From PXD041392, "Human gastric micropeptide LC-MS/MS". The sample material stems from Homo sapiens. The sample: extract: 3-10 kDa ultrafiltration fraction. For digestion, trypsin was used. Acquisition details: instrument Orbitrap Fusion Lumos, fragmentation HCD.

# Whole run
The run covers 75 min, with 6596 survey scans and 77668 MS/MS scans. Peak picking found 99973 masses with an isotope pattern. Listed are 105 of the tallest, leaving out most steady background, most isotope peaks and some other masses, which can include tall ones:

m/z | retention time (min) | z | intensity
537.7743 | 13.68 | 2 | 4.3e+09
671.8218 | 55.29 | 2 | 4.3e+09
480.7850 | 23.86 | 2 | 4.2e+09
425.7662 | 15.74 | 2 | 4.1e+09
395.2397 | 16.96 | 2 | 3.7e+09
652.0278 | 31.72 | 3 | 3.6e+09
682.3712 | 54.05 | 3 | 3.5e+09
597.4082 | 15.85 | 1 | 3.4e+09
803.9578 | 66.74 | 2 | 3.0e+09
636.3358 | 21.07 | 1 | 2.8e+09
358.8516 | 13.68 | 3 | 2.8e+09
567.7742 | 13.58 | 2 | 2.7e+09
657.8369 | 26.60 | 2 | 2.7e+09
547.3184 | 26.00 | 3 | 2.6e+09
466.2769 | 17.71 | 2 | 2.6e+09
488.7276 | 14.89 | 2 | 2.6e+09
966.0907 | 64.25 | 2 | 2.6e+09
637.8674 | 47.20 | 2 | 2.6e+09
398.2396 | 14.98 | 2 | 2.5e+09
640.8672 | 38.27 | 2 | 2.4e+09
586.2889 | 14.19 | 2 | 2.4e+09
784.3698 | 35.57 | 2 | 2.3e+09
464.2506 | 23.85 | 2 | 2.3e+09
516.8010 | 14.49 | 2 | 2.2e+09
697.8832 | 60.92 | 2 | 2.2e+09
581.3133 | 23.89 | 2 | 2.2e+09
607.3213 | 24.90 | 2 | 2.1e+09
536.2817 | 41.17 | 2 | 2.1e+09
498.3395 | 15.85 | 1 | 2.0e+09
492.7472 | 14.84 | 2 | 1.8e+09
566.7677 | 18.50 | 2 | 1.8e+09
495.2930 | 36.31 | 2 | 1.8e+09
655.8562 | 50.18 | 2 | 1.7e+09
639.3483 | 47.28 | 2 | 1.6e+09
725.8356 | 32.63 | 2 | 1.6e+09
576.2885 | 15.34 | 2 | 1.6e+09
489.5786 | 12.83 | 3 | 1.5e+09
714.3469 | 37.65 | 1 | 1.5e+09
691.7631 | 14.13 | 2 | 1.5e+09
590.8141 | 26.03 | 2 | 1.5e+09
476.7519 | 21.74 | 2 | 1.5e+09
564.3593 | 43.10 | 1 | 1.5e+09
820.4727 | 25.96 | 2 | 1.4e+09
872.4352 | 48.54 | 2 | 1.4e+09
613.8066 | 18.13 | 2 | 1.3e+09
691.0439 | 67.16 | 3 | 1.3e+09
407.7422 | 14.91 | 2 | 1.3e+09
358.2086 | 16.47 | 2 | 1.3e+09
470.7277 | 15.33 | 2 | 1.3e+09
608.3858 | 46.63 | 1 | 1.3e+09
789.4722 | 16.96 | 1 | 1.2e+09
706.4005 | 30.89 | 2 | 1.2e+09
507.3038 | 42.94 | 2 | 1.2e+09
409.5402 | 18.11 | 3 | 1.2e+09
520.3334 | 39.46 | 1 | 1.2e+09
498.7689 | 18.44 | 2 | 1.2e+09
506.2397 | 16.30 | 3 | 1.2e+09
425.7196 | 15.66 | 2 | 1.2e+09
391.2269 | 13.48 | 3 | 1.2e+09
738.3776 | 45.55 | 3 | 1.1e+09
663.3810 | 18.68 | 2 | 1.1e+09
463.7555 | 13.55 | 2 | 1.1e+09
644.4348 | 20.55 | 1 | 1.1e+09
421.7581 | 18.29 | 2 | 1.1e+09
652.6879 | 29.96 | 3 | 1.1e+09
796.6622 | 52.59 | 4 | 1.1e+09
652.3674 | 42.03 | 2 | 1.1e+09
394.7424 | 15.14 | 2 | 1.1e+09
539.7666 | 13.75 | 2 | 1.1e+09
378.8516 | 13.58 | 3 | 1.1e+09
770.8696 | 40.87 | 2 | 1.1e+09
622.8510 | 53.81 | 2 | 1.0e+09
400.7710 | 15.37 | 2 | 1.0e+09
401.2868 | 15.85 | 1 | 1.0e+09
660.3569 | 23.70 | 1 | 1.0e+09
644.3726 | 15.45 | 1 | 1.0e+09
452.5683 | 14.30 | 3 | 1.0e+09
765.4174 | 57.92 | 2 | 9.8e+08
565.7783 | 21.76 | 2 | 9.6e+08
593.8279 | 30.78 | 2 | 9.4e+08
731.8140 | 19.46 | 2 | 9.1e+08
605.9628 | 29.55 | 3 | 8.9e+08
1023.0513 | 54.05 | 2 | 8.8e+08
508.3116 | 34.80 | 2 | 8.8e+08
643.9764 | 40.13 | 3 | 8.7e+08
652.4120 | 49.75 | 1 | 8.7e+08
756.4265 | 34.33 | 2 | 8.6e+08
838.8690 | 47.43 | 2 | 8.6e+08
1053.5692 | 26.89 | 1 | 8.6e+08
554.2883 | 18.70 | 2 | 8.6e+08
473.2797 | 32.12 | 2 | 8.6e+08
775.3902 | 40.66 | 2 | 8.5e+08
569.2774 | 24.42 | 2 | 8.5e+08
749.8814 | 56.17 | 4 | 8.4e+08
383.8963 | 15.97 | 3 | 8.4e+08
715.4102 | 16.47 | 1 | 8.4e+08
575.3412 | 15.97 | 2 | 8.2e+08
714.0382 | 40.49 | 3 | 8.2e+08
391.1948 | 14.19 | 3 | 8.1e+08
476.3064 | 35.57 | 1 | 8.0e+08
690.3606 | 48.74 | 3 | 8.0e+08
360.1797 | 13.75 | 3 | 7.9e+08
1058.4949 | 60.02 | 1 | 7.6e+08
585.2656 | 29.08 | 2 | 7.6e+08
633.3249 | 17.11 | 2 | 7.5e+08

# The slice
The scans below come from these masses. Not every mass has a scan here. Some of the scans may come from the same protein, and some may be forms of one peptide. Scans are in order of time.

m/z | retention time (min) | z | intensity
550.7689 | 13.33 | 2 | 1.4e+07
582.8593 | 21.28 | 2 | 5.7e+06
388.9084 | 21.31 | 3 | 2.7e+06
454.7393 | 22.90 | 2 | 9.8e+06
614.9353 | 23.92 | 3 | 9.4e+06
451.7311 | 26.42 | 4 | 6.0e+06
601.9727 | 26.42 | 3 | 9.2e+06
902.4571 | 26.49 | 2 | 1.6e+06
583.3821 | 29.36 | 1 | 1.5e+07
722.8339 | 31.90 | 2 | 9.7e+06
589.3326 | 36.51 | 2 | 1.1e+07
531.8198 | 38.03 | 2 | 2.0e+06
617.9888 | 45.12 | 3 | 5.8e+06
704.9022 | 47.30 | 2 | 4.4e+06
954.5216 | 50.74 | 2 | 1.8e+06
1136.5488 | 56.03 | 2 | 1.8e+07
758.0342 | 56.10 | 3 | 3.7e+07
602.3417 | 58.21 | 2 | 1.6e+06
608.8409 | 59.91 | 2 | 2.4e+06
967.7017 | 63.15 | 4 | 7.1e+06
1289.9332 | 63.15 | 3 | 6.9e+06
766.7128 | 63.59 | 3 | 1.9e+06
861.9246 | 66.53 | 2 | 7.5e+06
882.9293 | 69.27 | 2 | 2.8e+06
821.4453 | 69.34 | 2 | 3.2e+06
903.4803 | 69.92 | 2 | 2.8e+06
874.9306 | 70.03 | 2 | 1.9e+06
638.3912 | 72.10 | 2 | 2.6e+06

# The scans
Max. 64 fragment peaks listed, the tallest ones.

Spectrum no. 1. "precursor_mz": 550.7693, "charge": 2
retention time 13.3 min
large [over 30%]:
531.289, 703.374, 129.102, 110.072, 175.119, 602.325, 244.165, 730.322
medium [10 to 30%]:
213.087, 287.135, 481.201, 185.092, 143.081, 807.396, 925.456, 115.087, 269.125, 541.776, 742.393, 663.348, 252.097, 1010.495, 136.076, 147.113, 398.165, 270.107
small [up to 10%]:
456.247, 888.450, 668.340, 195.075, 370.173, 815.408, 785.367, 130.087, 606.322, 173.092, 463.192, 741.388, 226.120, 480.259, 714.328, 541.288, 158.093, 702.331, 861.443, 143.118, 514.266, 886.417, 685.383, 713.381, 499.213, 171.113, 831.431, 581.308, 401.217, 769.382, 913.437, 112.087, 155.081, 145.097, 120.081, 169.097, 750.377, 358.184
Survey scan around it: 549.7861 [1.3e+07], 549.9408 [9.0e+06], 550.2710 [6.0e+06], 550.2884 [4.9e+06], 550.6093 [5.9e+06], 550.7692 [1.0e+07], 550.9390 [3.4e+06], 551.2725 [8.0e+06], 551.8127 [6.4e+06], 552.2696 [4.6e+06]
Candidate: [+26.0157]-EGGQTAPASTR
P(correct): 80%
Alternatives: nothing close
From: Gelsolin (GSN, P06396), if the peptide is right
Fragment assignments:
112.087,imm(R-NH3)
158.093,y1-NH3
175.119,y1
185.092,a2
195.075,b2-H2O
213.087,b2
252.097,b3-H2O
269.125,int GQT-H2O
270.107,b3
287.135,int GQT
370.173,a4
398.165,b4
481.201,b5-H2O
499.213,b5
514.266,y5-NH3
531.289,y5
602.325,y6
703.374,y7
831.431,y8
888.450,y9

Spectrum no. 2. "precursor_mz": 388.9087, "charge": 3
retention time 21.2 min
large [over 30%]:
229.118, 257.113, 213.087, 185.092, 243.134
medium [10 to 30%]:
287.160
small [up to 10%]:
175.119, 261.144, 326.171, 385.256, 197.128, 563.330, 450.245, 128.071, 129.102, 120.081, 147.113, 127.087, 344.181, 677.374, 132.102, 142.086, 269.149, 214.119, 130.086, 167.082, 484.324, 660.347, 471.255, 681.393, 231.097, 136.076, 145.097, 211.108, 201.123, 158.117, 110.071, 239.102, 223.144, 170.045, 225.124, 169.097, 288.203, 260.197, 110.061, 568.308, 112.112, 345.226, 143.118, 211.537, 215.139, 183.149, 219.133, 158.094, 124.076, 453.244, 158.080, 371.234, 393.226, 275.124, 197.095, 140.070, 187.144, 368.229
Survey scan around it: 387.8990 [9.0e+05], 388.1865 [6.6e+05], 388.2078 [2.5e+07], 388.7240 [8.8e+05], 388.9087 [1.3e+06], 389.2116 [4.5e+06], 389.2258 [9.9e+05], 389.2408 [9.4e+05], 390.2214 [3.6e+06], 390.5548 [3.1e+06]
Candidate: KAGVDPLVPLR
P(correct): 90%
Alternatives: nothing close
From: N-acetyl-D-glucosamine kinase (NAGK, Q9UJ70)
Fragment assignments:
120.081,b3-H2O(2+)
158.094,y1-NH3
175.119,y1
288.203,y2
368.229,y3-NH3
385.256,y3
453.244,b5-H2O
471.255,b5
484.324,y4
568.308,b6
681.393,b7
Looks chimeric with: VNLGAFR (2+, m/z 388.72): b2 214.119, y3 393.226, y4 450.245, y5 563.330, y6 677.374

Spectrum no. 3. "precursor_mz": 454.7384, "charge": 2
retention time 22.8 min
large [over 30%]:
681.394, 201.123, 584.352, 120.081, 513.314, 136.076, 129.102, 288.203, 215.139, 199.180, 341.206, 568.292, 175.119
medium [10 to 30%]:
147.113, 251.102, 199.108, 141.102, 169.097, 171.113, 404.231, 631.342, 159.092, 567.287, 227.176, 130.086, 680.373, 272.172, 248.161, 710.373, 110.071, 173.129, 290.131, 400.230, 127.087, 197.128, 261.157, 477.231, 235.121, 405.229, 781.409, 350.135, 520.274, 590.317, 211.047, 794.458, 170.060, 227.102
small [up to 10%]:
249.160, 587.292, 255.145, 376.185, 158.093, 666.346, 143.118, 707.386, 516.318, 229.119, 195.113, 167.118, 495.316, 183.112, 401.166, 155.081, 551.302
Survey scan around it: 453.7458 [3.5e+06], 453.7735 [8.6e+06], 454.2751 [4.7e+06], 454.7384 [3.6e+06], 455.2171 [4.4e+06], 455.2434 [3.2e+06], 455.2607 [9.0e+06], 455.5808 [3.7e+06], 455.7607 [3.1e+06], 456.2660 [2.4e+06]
Candidate: [+26.0157]-TASDFITK
P(correct): 35%
Alternatives: nothing close
From: Gelsolin (GSN, P06396), if the peptide is right
Fragment assignments:
120.081,imm(F)
129.102,y1-H2O
130.086,y1-NH3
147.113,y1
171.113,a2
199.108,b2
248.161,y2
401.166,b4
710.373,y6
781.409,y7

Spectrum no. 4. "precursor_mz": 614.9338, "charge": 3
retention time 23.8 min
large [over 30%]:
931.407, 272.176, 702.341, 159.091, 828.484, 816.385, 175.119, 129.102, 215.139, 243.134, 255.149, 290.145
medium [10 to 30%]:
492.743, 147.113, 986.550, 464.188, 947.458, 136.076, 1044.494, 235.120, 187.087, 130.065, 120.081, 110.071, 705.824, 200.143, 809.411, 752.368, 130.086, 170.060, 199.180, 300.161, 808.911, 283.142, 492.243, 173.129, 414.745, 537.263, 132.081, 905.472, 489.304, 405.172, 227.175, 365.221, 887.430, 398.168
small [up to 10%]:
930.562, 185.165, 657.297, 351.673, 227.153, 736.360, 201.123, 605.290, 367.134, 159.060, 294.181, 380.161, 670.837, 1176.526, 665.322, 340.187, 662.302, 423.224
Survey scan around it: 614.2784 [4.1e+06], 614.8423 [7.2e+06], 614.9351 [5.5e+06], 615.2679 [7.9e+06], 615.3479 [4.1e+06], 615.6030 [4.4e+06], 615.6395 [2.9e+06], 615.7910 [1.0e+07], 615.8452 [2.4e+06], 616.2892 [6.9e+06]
Candidate: MWDPHNDPNAQGDAFK
P(correct): 98%
Alternatives: nothing close
From: U1 small nuclear ribonucleoprotein 70 kDa (SNRNP70, P08621)
Fragment assignments:
110.071,imm(H)
120.081,imm(F)
129.102,y1-H2O
130.086,y1-NH3
147.113,y1
159.091,imm(W)
294.181,y2
365.221,y3
537.263,y5
657.297,y12(2+)
665.322,y6
705.824,y13(2+)
736.360,y7
947.458,y9
1176.526,y11

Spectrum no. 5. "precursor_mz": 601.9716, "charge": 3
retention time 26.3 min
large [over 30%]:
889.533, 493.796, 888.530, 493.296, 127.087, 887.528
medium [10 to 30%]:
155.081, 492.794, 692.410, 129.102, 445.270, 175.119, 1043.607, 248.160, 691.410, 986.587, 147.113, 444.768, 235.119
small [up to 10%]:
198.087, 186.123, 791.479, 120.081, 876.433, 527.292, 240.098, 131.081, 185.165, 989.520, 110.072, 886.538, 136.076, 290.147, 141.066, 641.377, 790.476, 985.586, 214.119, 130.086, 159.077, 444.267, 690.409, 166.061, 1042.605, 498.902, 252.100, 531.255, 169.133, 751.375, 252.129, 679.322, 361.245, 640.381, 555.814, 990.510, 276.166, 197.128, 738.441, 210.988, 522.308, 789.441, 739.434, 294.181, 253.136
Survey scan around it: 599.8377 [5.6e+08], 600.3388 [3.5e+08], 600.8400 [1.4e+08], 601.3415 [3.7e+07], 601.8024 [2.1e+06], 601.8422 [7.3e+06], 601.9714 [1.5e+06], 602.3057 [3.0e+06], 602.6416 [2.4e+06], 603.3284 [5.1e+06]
Candidate: VIPHFTATADAFKDDR
P(correct): 90%
Alternatives: nothing close
From: Protein disulfide-isomerase A5 (PDIA5, Q14554)
Fragment assignments:
110.072,imm(H)
120.081,imm(F)
175.119,y1
185.165,a2
290.147,y2
498.902,y13(3+)
531.255,y14(3+)
679.322,y12(2+)
751.375,y6

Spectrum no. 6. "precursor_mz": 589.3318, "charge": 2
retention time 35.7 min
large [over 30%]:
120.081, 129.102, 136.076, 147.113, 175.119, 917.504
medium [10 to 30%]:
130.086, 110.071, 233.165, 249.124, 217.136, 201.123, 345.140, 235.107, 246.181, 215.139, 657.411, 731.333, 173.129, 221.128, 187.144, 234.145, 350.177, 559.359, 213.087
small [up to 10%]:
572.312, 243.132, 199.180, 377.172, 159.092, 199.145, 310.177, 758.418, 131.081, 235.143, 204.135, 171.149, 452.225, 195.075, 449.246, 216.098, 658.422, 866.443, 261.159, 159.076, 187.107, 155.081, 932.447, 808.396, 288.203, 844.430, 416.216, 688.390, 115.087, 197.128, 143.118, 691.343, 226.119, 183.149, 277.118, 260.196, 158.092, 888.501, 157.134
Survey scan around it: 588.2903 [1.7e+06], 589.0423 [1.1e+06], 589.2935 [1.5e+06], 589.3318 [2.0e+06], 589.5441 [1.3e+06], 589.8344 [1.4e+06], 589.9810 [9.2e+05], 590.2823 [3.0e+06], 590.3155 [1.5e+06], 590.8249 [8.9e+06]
Candidate: LFSGDVVLTAR
P(correct): 90%
Alternatives: nothing close
From: Carbonyl reductase [NADPH] 1 (CBR1, P16152)
Fragment assignments:
120.081,imm(F)
158.092,y1-NH3
175.119,y1
233.165,a2
261.159,b2
559.359,y5
658.422,y6
917.504,y9

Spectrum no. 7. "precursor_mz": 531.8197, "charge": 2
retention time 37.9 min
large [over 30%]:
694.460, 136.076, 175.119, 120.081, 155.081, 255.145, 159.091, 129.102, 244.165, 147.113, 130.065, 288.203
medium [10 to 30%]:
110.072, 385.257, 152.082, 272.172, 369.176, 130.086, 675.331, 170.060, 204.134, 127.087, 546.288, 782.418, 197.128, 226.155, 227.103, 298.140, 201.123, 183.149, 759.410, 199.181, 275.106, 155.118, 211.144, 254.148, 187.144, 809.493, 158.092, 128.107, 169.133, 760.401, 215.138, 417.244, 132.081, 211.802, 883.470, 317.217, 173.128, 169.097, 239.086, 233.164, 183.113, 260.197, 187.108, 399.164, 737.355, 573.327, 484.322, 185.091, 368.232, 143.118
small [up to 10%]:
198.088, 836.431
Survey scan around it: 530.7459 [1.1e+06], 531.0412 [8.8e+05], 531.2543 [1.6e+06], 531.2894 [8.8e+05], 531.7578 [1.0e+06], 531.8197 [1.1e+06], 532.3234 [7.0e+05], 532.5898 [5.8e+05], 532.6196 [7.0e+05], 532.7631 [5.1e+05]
Relative to scan 2, the neutral mass is about 102.08 Da lighter. The peaks in common include that scan's y1, y2, y3 and y4. Shifted by that mass: that scan's b5 to 369.176 (b4 here).
Candidate: [+26.0157]-AGVDPLVPLR
P(correct): 85%
Alternatives: nothing close
From: N-acetyl-D-glucosamine kinase (NAGK, Q9UJ70)
Fragment assignments:
127.087,a2
155.081,b2
158.092,y1-NH3
175.119,y1
226.155,a3
254.148,b3
288.203,y2
368.232,y3-NH3
369.176,b4
385.257,y3
484.322,y4
694.460,y6
809.493,y7

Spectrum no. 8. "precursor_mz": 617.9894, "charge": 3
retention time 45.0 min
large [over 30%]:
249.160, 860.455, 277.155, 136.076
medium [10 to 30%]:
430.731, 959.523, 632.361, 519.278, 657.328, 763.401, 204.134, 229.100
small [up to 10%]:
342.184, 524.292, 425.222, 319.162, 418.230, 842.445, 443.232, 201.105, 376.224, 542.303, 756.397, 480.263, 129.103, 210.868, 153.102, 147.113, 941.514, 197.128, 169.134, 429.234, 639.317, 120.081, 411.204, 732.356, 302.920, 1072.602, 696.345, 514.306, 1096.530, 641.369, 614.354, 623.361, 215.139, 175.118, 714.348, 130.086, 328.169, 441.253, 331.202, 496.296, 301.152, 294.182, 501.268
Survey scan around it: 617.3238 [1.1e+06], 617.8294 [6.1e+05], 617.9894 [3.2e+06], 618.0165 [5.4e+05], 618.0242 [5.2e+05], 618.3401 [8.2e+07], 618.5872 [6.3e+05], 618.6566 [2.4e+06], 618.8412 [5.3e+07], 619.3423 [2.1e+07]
Candidate: unknown

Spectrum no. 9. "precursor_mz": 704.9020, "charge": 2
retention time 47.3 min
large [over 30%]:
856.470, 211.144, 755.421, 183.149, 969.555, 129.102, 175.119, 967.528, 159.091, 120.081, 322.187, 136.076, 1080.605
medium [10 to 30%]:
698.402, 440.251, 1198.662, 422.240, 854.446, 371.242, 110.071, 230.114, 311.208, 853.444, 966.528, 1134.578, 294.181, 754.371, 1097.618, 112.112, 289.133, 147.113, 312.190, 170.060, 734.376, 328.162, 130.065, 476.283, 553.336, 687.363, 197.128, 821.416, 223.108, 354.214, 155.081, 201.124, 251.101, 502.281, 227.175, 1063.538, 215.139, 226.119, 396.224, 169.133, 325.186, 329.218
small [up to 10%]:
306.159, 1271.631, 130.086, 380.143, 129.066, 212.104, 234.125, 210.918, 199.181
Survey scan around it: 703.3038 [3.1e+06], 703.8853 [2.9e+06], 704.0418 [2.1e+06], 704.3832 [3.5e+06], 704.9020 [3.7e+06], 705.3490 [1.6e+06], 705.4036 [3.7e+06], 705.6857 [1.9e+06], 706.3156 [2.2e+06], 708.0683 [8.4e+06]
Candidate: [+26.0157]-LATQLTGPVMPVR
P(correct): 85%
Alternatives: nothing close
From: Large ribosomal subunit protein eL13 (RPL13, P26373)
Fragment assignments:
112.112,a1
155.081,int GP
169.133,int PV-CO
175.119,y1
183.149,a2
197.128,int PV
211.144,b2
212.104,int TQ-H2O
215.139,int LT
230.114,int TQ
294.181,b3-H2O
312.190,b3
354.214,y3-NH3
371.242,y3
422.240,b4-H2O
440.251,b4
502.281,y4
553.336,b5
698.402,y6
755.421,y7
856.470,y8
969.555,y9
1097.618,y10
1198.662,y11

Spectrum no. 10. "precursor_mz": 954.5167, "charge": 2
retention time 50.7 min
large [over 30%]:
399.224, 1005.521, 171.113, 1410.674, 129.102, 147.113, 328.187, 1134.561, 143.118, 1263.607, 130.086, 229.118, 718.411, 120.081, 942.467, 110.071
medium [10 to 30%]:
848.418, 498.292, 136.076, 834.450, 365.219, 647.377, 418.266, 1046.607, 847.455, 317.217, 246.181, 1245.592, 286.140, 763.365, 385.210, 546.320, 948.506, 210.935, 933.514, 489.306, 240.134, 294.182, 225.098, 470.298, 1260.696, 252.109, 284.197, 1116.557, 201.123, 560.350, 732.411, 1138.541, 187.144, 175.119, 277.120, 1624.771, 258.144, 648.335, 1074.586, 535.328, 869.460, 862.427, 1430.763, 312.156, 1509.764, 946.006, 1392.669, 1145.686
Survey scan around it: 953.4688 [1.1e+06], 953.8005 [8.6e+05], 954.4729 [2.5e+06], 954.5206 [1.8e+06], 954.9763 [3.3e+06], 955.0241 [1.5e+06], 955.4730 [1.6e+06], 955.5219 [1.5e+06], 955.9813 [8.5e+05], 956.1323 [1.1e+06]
Candidate: KEYGGLDVLVNNAGIAFK
P(correct): 99%
Alternatives: nothing close
From: Carbonyl reductase [NADPH] 1 (CBR1, P16152)
Fragment assignments:
120.081,imm(F)
129.102,y1-H2O
130.086,y1-NH3
136.076,imm(Y)
147.113,y1
240.134,b2-H2O
258.144,b2
286.140,int GLD
294.182,y2
328.187,int LDV
365.219,y3
385.210,int GLDV
535.328,y5
648.335,b6
763.365,b7
834.450,y8
862.427,b8
933.514,y9
946.006,precursor-NH3(2+)
1046.607,y10
1074.586,b10
1145.686,y11
1260.696,y12
Looks chimeric with: AVLDVFEEGTEASAATAVK (2+, m/z 954.48): b2 171.113, y2 246.181, b3 284.197, y3 317.217, b4 399.224, y4 418.266, y5 489.306, b5 498.292, y7 647.377, y8 718.411, y9 847.455, y10 948.506, y11 1005.521, y12 1134.561, y13 1263.607, y14 1410.674, y16 1624.771

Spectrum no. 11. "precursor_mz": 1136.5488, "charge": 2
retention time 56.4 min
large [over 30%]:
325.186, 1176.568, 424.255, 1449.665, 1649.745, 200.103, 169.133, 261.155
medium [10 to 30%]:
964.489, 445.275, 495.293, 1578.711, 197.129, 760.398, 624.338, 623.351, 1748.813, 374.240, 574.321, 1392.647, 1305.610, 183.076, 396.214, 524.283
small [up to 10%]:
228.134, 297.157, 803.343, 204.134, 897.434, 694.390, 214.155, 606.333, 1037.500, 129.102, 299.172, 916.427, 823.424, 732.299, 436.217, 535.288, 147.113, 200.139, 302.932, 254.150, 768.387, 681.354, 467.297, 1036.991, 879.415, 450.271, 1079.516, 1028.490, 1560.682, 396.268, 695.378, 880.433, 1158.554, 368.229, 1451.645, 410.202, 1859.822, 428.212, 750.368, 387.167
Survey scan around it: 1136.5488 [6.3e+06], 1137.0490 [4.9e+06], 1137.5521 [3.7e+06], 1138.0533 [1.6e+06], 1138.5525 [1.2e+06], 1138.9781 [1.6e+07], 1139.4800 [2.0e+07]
Candidate: AQPVQVAEGSEPDGFWEALGGK
P(correct): 99%
Alternatives: nothing close
From: Gelsolin (GSN, P06396)
Fragment assignments:
129.102,y1-H2O
147.113,y1
169.133,int PV-CO
183.076,b2-NH3
197.129,int PV
200.103,b2
200.139,int VQ-CO
204.134,y2
228.134,int VQ
261.155,y3
297.157,b3
299.172,int QVA
325.186,int QPV
374.240,y4
387.167,int WEA
424.255,int PVQV
428.212,int QVAE
445.275,y5
495.293,int PVQVA
524.283,b5
574.321,y6
623.351,b6
624.338,int PVQVAE
694.390,b7
732.299,int PDGFWE
760.398,y7
823.424,b8
964.489,y9
1028.490,y20-NH3(2+)
1036.991,y20(2+)
1037.500,y20(2+) M+1
1079.516,y10
1158.554,y11-H2O
1176.568,y11
1305.610,y12
1392.647,y13
1449.665,y14
1578.711,y15
1649.745,y16
1748.813,y17

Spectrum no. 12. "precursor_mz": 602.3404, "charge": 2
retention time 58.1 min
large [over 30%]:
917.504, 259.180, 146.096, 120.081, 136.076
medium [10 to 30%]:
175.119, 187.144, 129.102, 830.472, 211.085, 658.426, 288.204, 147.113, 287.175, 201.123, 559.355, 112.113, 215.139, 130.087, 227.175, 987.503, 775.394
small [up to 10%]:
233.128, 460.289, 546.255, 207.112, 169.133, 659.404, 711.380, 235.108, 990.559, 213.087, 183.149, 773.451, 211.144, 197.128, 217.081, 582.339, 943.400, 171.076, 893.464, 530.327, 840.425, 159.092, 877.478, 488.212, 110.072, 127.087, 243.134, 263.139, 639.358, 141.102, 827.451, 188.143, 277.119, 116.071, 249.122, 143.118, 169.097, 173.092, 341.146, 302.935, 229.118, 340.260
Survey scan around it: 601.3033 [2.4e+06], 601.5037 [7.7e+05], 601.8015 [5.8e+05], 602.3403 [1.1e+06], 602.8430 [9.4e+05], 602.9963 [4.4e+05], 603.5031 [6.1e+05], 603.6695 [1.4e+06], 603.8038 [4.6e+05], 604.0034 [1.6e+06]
Relative to scan 6, the neutral mass is about 26.02 Da heavier. The peaks in common include that scan's y1, y5, y6 and y9. Moved by the same mass: scan 6's b2 to 287.175.
Candidate: [+26.0157]-LFSGDVVLTAR
P(correct): 80%
Alternatives: nothing close
From: Carbonyl reductase [NADPH] 1 (CBR1, P16152), if the peptide is right
Fragment assignments:
112.113,a1
120.081,imm(F)
173.092,int TA
175.119,y1
187.144,int LT-CO
197.128,int LT-H2O
207.112,int FS-CO
215.139,int LT
235.108,int FS
259.180,a2
287.175,b2
460.289,y4
546.255,b5
559.355,y5
658.426,y6
773.451,y7
830.472,y8
917.504,y9

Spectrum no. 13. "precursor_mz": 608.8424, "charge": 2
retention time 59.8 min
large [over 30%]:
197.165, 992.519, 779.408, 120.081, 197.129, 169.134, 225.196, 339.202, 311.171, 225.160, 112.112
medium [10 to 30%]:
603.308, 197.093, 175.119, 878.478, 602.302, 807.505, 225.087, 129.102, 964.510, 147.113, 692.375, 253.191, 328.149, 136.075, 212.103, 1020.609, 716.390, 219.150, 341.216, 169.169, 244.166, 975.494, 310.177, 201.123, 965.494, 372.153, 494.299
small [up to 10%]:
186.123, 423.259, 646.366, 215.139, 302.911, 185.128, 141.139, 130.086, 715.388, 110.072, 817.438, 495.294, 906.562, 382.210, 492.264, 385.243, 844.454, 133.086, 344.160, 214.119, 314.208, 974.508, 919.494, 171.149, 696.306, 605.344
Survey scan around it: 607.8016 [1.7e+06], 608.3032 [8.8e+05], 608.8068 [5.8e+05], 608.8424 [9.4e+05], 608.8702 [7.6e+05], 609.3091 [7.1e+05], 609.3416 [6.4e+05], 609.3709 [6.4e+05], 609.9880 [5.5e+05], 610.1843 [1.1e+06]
Candidate: [+26.0157]-VVNVSSIMSVR
P(correct): 65%
Alternatives: nothing close
From: Carbonyl reductase [NADPH] 1 (CBR1, P16152), if the peptide is right
Fragment assignments:
175.119,y1
197.165,a2
225.160,b2
339.202,b3
492.264,y4
605.344,y5
692.375,y6
779.408,y7
878.478,y8
974.508,y9-H2O
975.494,y9-NH3
992.519,y9

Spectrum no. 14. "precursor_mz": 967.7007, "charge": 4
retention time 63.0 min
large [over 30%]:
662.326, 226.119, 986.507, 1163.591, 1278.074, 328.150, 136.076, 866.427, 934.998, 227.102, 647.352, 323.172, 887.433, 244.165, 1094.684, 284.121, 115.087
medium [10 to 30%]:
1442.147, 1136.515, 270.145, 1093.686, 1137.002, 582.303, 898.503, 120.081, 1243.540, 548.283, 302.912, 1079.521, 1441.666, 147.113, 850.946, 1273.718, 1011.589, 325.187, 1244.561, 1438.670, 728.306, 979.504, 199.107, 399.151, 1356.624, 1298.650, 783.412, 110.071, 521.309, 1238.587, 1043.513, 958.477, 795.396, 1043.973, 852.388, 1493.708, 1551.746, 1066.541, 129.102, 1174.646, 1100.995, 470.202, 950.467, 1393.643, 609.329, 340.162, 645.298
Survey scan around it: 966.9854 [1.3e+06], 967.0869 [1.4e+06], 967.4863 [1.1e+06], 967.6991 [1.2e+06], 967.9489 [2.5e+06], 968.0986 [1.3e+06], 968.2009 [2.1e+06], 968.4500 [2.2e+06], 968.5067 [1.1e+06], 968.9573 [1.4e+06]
Candidate: NPQPPQPQVPETPWADEGGSVYHLTDEDFDQFVK
P(correct): 90%
Alternatives: nothing close
From: Protein disulfide-isomerase A5 (PDIA5, Q14554)
Fragment assignments:
110.071,imm(H)
120.081,imm(F)
129.102,y1-H2O
136.076,imm(Y)
147.113,y1
323.172,int PQP
325.187,int PQV
328.150,int PET
340.162,b3
470.202,int PWAD
521.309,y4
548.283,int PQPPQ
645.298,b6-NH3
647.352,int PPQPQV
662.326,b6
783.412,y6
852.388,y22(3+)
887.433,b8
986.507,b9
1066.541,b10-NH3
1100.995,y19(2+)
1136.515,y20(2+)
1243.540,y10
1278.074,y22(2+)
1356.624,y11
1441.666,y25(2+)
1493.708,y12

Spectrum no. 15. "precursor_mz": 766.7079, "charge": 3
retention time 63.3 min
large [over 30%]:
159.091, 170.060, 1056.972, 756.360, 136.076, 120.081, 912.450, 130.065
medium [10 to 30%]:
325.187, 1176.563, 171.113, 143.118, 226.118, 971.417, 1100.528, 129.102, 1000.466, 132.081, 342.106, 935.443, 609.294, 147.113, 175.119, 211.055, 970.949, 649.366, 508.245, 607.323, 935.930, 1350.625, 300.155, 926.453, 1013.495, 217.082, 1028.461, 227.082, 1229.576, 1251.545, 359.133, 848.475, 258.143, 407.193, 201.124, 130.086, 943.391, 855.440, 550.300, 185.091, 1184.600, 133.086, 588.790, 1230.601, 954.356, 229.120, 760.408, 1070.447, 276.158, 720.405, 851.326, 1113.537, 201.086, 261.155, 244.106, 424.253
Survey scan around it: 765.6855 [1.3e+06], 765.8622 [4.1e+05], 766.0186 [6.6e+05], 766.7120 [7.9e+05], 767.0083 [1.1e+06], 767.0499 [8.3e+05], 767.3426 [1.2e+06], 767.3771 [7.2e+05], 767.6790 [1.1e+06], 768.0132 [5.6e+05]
Candidate: [+26.0157]-AQPVQVAEGSEPDGFWEALGGK
P(correct): 35%
Alternatives: nothing close
From: Gelsolin (GSN, P06396), if the peptide is right
Fragment assignments:
120.081,imm(F)
129.102,y1-H2O
130.086,y1-NH3
147.113,y1
159.091,imm(W)
226.118,b2
261.155,y3
300.155,int VAE
325.187,int QPV
424.253,int PVQV
550.300,b5
588.790,y11(2+)
649.366,b6
720.405,b7
760.408,y7
1176.563,y11

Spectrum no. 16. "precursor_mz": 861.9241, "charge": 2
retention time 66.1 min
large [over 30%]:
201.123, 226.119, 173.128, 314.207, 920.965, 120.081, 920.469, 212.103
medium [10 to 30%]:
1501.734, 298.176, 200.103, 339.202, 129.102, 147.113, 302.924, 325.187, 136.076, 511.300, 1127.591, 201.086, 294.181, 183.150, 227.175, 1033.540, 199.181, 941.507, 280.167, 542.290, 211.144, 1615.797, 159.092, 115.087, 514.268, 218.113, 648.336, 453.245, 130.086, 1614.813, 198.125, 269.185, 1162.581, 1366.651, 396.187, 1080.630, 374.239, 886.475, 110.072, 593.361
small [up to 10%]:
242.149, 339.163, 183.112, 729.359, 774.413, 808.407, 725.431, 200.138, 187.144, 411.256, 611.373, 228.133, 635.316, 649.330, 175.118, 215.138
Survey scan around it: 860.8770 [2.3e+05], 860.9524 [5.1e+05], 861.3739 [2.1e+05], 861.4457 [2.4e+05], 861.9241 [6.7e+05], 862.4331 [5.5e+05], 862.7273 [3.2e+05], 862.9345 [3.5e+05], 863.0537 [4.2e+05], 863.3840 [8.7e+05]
Candidate: EVQGFESATFLGYFK
P(correct): 99%
Alternatives: nothing close
From: Gelsolin (GSN, P06396)
Fragment assignments:
120.081,imm(F)
129.102,y1-H2O
130.086,y1-NH3
136.076,imm(Y)
147.113,y1
201.123,a2
294.181,y2
339.163,b3-H2O
396.187,b4-H2O
514.268,y4
774.413,y6
1033.540,y9
1162.581,y10
1366.651,y12
Looks chimeric with: SLLLTTIPQIGSTEWSETLHNLK (3+, m/z 861.14): b3 314.207, y3 374.239, y4 511.300, y6 725.431, y8 941.507, y9 1127.591, y13 1501.734, y14 1614.813

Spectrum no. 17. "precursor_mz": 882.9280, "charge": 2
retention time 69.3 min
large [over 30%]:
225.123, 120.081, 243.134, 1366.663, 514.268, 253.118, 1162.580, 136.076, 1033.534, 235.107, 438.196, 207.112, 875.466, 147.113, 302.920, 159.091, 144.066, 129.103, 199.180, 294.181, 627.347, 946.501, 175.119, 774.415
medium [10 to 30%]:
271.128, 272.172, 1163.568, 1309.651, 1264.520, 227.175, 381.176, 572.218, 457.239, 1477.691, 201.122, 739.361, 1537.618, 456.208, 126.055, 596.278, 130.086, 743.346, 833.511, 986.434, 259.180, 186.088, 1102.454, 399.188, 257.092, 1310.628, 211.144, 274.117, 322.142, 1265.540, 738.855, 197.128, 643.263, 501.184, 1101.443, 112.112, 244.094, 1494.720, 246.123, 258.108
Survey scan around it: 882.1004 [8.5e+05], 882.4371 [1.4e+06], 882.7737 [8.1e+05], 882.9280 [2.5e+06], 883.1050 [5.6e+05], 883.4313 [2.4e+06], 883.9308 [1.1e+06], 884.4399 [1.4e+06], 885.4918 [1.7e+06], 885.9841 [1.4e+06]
Candidate: [+42.0106]-EVQGFESATFLGYFK
P(correct): 30%
Alternatives: nothing close
From: Gelsolin (GSN, P06396), if the peptide is right
Fragment assignments:
120.081,imm(F)
129.103,y1-H2O
130.086,y1-NH3
136.076,imm(Y)
144.066,a1
147.113,y1
186.088,int QG
243.134,a2
253.118,b2-H2O
271.128,b2
294.181,y2
381.176,b3-H2O
399.188,b3
438.196,b4-H2O
456.208,b4
457.239,y3
514.268,y4
627.347,y5
738.855,y13-H2O(2+)
739.361,y13-NH3(2+)
774.415,y6
875.466,y7
946.501,y8
1033.534,y9
1162.580,y10
1309.651,y11
1366.663,y12
1477.691,y13-NH3
1494.720,y13

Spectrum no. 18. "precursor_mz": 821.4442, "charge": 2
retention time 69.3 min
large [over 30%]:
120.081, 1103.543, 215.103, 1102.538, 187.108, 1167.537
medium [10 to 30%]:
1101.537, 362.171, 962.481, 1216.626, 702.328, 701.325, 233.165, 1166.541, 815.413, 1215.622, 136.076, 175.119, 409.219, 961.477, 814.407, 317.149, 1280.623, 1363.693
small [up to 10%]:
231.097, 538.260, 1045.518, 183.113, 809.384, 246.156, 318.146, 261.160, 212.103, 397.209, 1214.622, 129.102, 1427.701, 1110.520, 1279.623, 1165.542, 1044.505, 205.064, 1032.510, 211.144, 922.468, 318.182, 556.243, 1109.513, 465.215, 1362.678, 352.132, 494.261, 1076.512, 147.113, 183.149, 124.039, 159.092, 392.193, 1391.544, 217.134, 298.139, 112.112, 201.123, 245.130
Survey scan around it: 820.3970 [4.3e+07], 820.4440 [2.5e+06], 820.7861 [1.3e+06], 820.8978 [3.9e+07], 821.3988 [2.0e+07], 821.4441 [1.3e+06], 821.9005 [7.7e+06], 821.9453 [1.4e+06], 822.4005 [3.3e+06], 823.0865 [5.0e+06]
Candidate: [+26.0157]-VGVDPLIIPTDYWK
P(correct): 40%
Alternatives: nothing close
From: Xaa-Pro aminopeptidase 1 (XPNPEP1, Q9NQW7), if the peptide is right
Fragment assignments:
129.102,y1-H2O
136.076,imm(Y)
147.113,y1
159.092,imm(W)
183.113,b2
397.209,b4
494.261,b5
809.384,y6
922.468,y7

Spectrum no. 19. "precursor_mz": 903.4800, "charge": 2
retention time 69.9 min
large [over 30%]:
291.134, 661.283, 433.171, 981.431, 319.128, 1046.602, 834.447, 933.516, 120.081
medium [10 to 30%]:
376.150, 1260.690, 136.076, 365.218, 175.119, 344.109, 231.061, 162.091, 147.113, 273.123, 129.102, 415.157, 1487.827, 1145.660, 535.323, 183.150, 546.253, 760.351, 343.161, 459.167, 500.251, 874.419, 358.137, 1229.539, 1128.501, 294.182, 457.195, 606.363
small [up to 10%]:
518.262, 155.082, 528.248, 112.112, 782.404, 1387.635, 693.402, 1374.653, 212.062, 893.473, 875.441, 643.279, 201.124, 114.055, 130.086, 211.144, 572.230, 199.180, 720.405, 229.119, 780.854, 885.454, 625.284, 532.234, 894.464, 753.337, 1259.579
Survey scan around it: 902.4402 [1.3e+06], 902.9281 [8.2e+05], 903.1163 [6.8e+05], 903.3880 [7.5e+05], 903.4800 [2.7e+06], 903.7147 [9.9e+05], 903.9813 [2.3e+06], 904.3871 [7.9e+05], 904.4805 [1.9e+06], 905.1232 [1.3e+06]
Relative to scan 10, the neutral mass is about 102.07 Da lighter. Recurring here: scan 10's y2, y3, y5, y8, y9, y10, y11 and y12. Shifted by that mass: scan 10's b6 to 546.253 (b5 here), b7 to 661.283 (b6 here), b8 to 760.351 (b7 here).
Candidate: [+26.0157]-EYGGLDVLVNNAGIAFK
P(correct): 90%
Alternatives: nothing close
From: Carbonyl reductase [NADPH] 1 (CBR1, P16152)
Fragment assignments:
120.081,imm(F)
129.102,y1-H2O
130.086,y1-NH3
136.076,imm(Y)
147.113,y1
201.124,int LD-CO
229.119,int LD
291.134,a2
294.182,y2
319.128,b2
343.161,int GGLD
358.137,b3-H2O
365.218,y3
376.150,b3
415.157,b4-H2O
433.171,b4
518.262,a5
528.248,b5-H2O
535.323,y5
546.253,b5
606.363,y6
643.279,b6-H2O
661.283,b6
720.405,y7
760.351,b7
834.447,y8
894.464,precursor-H2O(2+)
933.516,y9
1046.602,y10
1145.660,y11
1260.690,y12
1487.827,y15

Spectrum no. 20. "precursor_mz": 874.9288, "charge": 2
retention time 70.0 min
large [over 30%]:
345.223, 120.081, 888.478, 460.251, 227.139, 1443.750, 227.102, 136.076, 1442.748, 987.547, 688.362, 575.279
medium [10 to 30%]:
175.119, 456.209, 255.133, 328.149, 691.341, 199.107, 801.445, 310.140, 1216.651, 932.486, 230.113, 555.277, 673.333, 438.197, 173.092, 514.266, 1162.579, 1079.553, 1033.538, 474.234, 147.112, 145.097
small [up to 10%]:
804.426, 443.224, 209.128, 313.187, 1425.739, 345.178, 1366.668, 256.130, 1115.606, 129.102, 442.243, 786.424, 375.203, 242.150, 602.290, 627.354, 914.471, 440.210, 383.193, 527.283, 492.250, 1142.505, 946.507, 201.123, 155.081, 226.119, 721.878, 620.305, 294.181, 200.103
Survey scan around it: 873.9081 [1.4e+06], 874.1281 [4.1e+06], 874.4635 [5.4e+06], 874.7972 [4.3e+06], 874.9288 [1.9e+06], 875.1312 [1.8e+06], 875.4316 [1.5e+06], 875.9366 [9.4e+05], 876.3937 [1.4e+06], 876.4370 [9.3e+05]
Relative to scan 16, this peptide measures about 26.01 Da heavier. Shared peaks include that scan's y1, y2, y4, y9, y10 and y12.
Candidate: [+26.0157]-EVQGFESATFLGYFK
P(correct): 75%
Alternatives: nothing close
From: Gelsolin (GSN, P06396), if the peptide is right
Fragment assignments:
120.081,imm(F)
129.102,y1-H2O
136.076,imm(Y)
147.112,y1
227.139,a2
255.133,b2
294.181,y2
383.193,b3
440.210,b4
514.266,y4
627.354,y5
946.507,y8
1033.538,y9
1162.579,y10
1366.668,y12

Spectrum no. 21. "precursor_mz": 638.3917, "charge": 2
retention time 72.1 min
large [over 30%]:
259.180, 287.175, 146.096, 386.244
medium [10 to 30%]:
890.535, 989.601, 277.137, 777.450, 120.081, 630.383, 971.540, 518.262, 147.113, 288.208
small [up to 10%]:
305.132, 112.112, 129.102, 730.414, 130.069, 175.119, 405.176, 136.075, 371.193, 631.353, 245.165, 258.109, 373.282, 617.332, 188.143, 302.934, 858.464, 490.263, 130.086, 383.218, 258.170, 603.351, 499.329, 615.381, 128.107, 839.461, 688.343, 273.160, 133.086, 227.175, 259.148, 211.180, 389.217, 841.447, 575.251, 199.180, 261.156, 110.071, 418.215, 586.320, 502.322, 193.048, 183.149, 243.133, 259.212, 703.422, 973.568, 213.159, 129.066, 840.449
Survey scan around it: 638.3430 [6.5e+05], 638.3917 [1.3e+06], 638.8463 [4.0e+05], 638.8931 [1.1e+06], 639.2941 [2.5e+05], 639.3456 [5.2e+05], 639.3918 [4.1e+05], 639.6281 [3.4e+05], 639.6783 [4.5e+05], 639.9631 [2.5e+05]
Candidate: [+26.0157]-LFVLFGAEILK
P(correct): 85%
Alternatives: nothing close
From: Transaldolase (TALDO1, P37837)
Fragment assignments:
112.112,a1
120.081,imm(F)
129.066,int GA
129.102,y1-H2O
130.086,y1-NH3
147.113,y1
199.180,int IL-CO
213.159,int VL
227.175,int IL
243.133,int EI
258.109,int GAE
259.180,a2
287.175,b2
371.193,int GAEI
373.282,y3
386.244,b3
389.217,int LFGA
405.176,int FGAE
499.329,b4
502.322,y4
630.383,y6
703.422,b6
777.450,y7
890.535,y8
989.601,y9

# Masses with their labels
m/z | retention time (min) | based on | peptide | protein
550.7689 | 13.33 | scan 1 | [+26.0157]-EGGQTAPASTR (uncertain) | GSN, if the peptide is right
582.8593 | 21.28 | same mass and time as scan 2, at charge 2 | KAGVDPLVPLR | NAGK
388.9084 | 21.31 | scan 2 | KAGVDPLVPLR | NAGK
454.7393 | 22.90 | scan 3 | [+26.0157]-TASDFITK (only a guess) | GSN, if the peptide is right
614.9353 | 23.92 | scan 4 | MWDPHNDPNAQGDAFK | SNRNP70
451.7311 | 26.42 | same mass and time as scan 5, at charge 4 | VIPHFTATADAFKDDR | PDIA5
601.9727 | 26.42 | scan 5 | VIPHFTATADAFKDDR | PDIA5
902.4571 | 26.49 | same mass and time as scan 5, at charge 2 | VIPHFTATADAFKDDR | PDIA5
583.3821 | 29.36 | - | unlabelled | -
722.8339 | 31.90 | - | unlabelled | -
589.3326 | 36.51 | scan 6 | LFSGDVVLTAR | CBR1
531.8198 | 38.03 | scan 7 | [+26.0157]-AGVDPLVPLR | NAGK
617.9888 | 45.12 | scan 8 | unlabelled | -
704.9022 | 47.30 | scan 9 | [+26.0157]-LATQLTGPVMPVR | RPL13
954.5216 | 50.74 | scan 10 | KEYGGLDVLVNNAGIAFK | CBR1
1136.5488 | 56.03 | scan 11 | AQPVQVAEGSEPDGFWEALGGK | GSN
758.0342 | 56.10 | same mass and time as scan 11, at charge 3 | AQPVQVAEGSEPDGFWEALGGK | GSN
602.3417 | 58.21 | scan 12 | [+26.0157]-LFSGDVVLTAR (uncertain) | CBR1, if the peptide is right
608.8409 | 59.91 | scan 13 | [+26.0157]-VVNVSSIMSVR (uncertain) | CBR1, if the peptide is right
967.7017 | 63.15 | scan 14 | NPQPPQPQVPETPWADEGGSVYHLTDEDFDQFVK | PDIA5
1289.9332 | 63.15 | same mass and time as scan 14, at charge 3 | NPQPPQPQVPETPWADEGGSVYHLTDEDFDQFVK | PDIA5
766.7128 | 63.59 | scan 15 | [+26.0157]-AQPVQVAEGSEPDGFWEALGGK (only a guess) | GSN, if the peptide is right
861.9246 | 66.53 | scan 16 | EVQGFESATFLGYFK | GSN
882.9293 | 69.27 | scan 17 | [+42.0106]-EVQGFESATFLGYFK (only a guess) | GSN, if the peptide is right
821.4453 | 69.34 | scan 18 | [+26.0157]-VGVDPLIIPTDYWK (only a guess) | XPNPEP1, if the peptide is right
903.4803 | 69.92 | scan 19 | [+26.0157]-EYGGLDVLVNNAGIAFK | CBR1
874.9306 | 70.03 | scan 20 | [+26.0157]-EVQGFESATFLGYFK (uncertain) | GSN, if the peptide is right
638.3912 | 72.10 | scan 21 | [+26.0157]-LFVLFGAEILK | TALDO1

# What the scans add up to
- Scans 2 and 7: 2 peptides of N-acetyl-D-glucosamine kinase (NAGK, Q9UJ70). These scans cover residues 59-69 of its 344 residues.
- Scans 5 and 14: 2 peptides of Protein disulfide-isomerase A5 (PDIA5, Q14554). These scans cover residues 258-291 and 432-447 of its 519 residues.
- Scans 6, 10 and 19: 3 peptides of Carbonyl reductase [NADPH] 1 (CBR1, P16152). These scans cover residues 28-38 and 79-96 of its 277 residues. Scans 12 and 13 may belong here too.
- Scans 11 and 16: 2 peptides of Gelsolin (GSN, P06396). These scans cover residues 148-162 and 627-648 of its 782 residues. Scans 1, 3, 15, 17 and 20 may belong here too.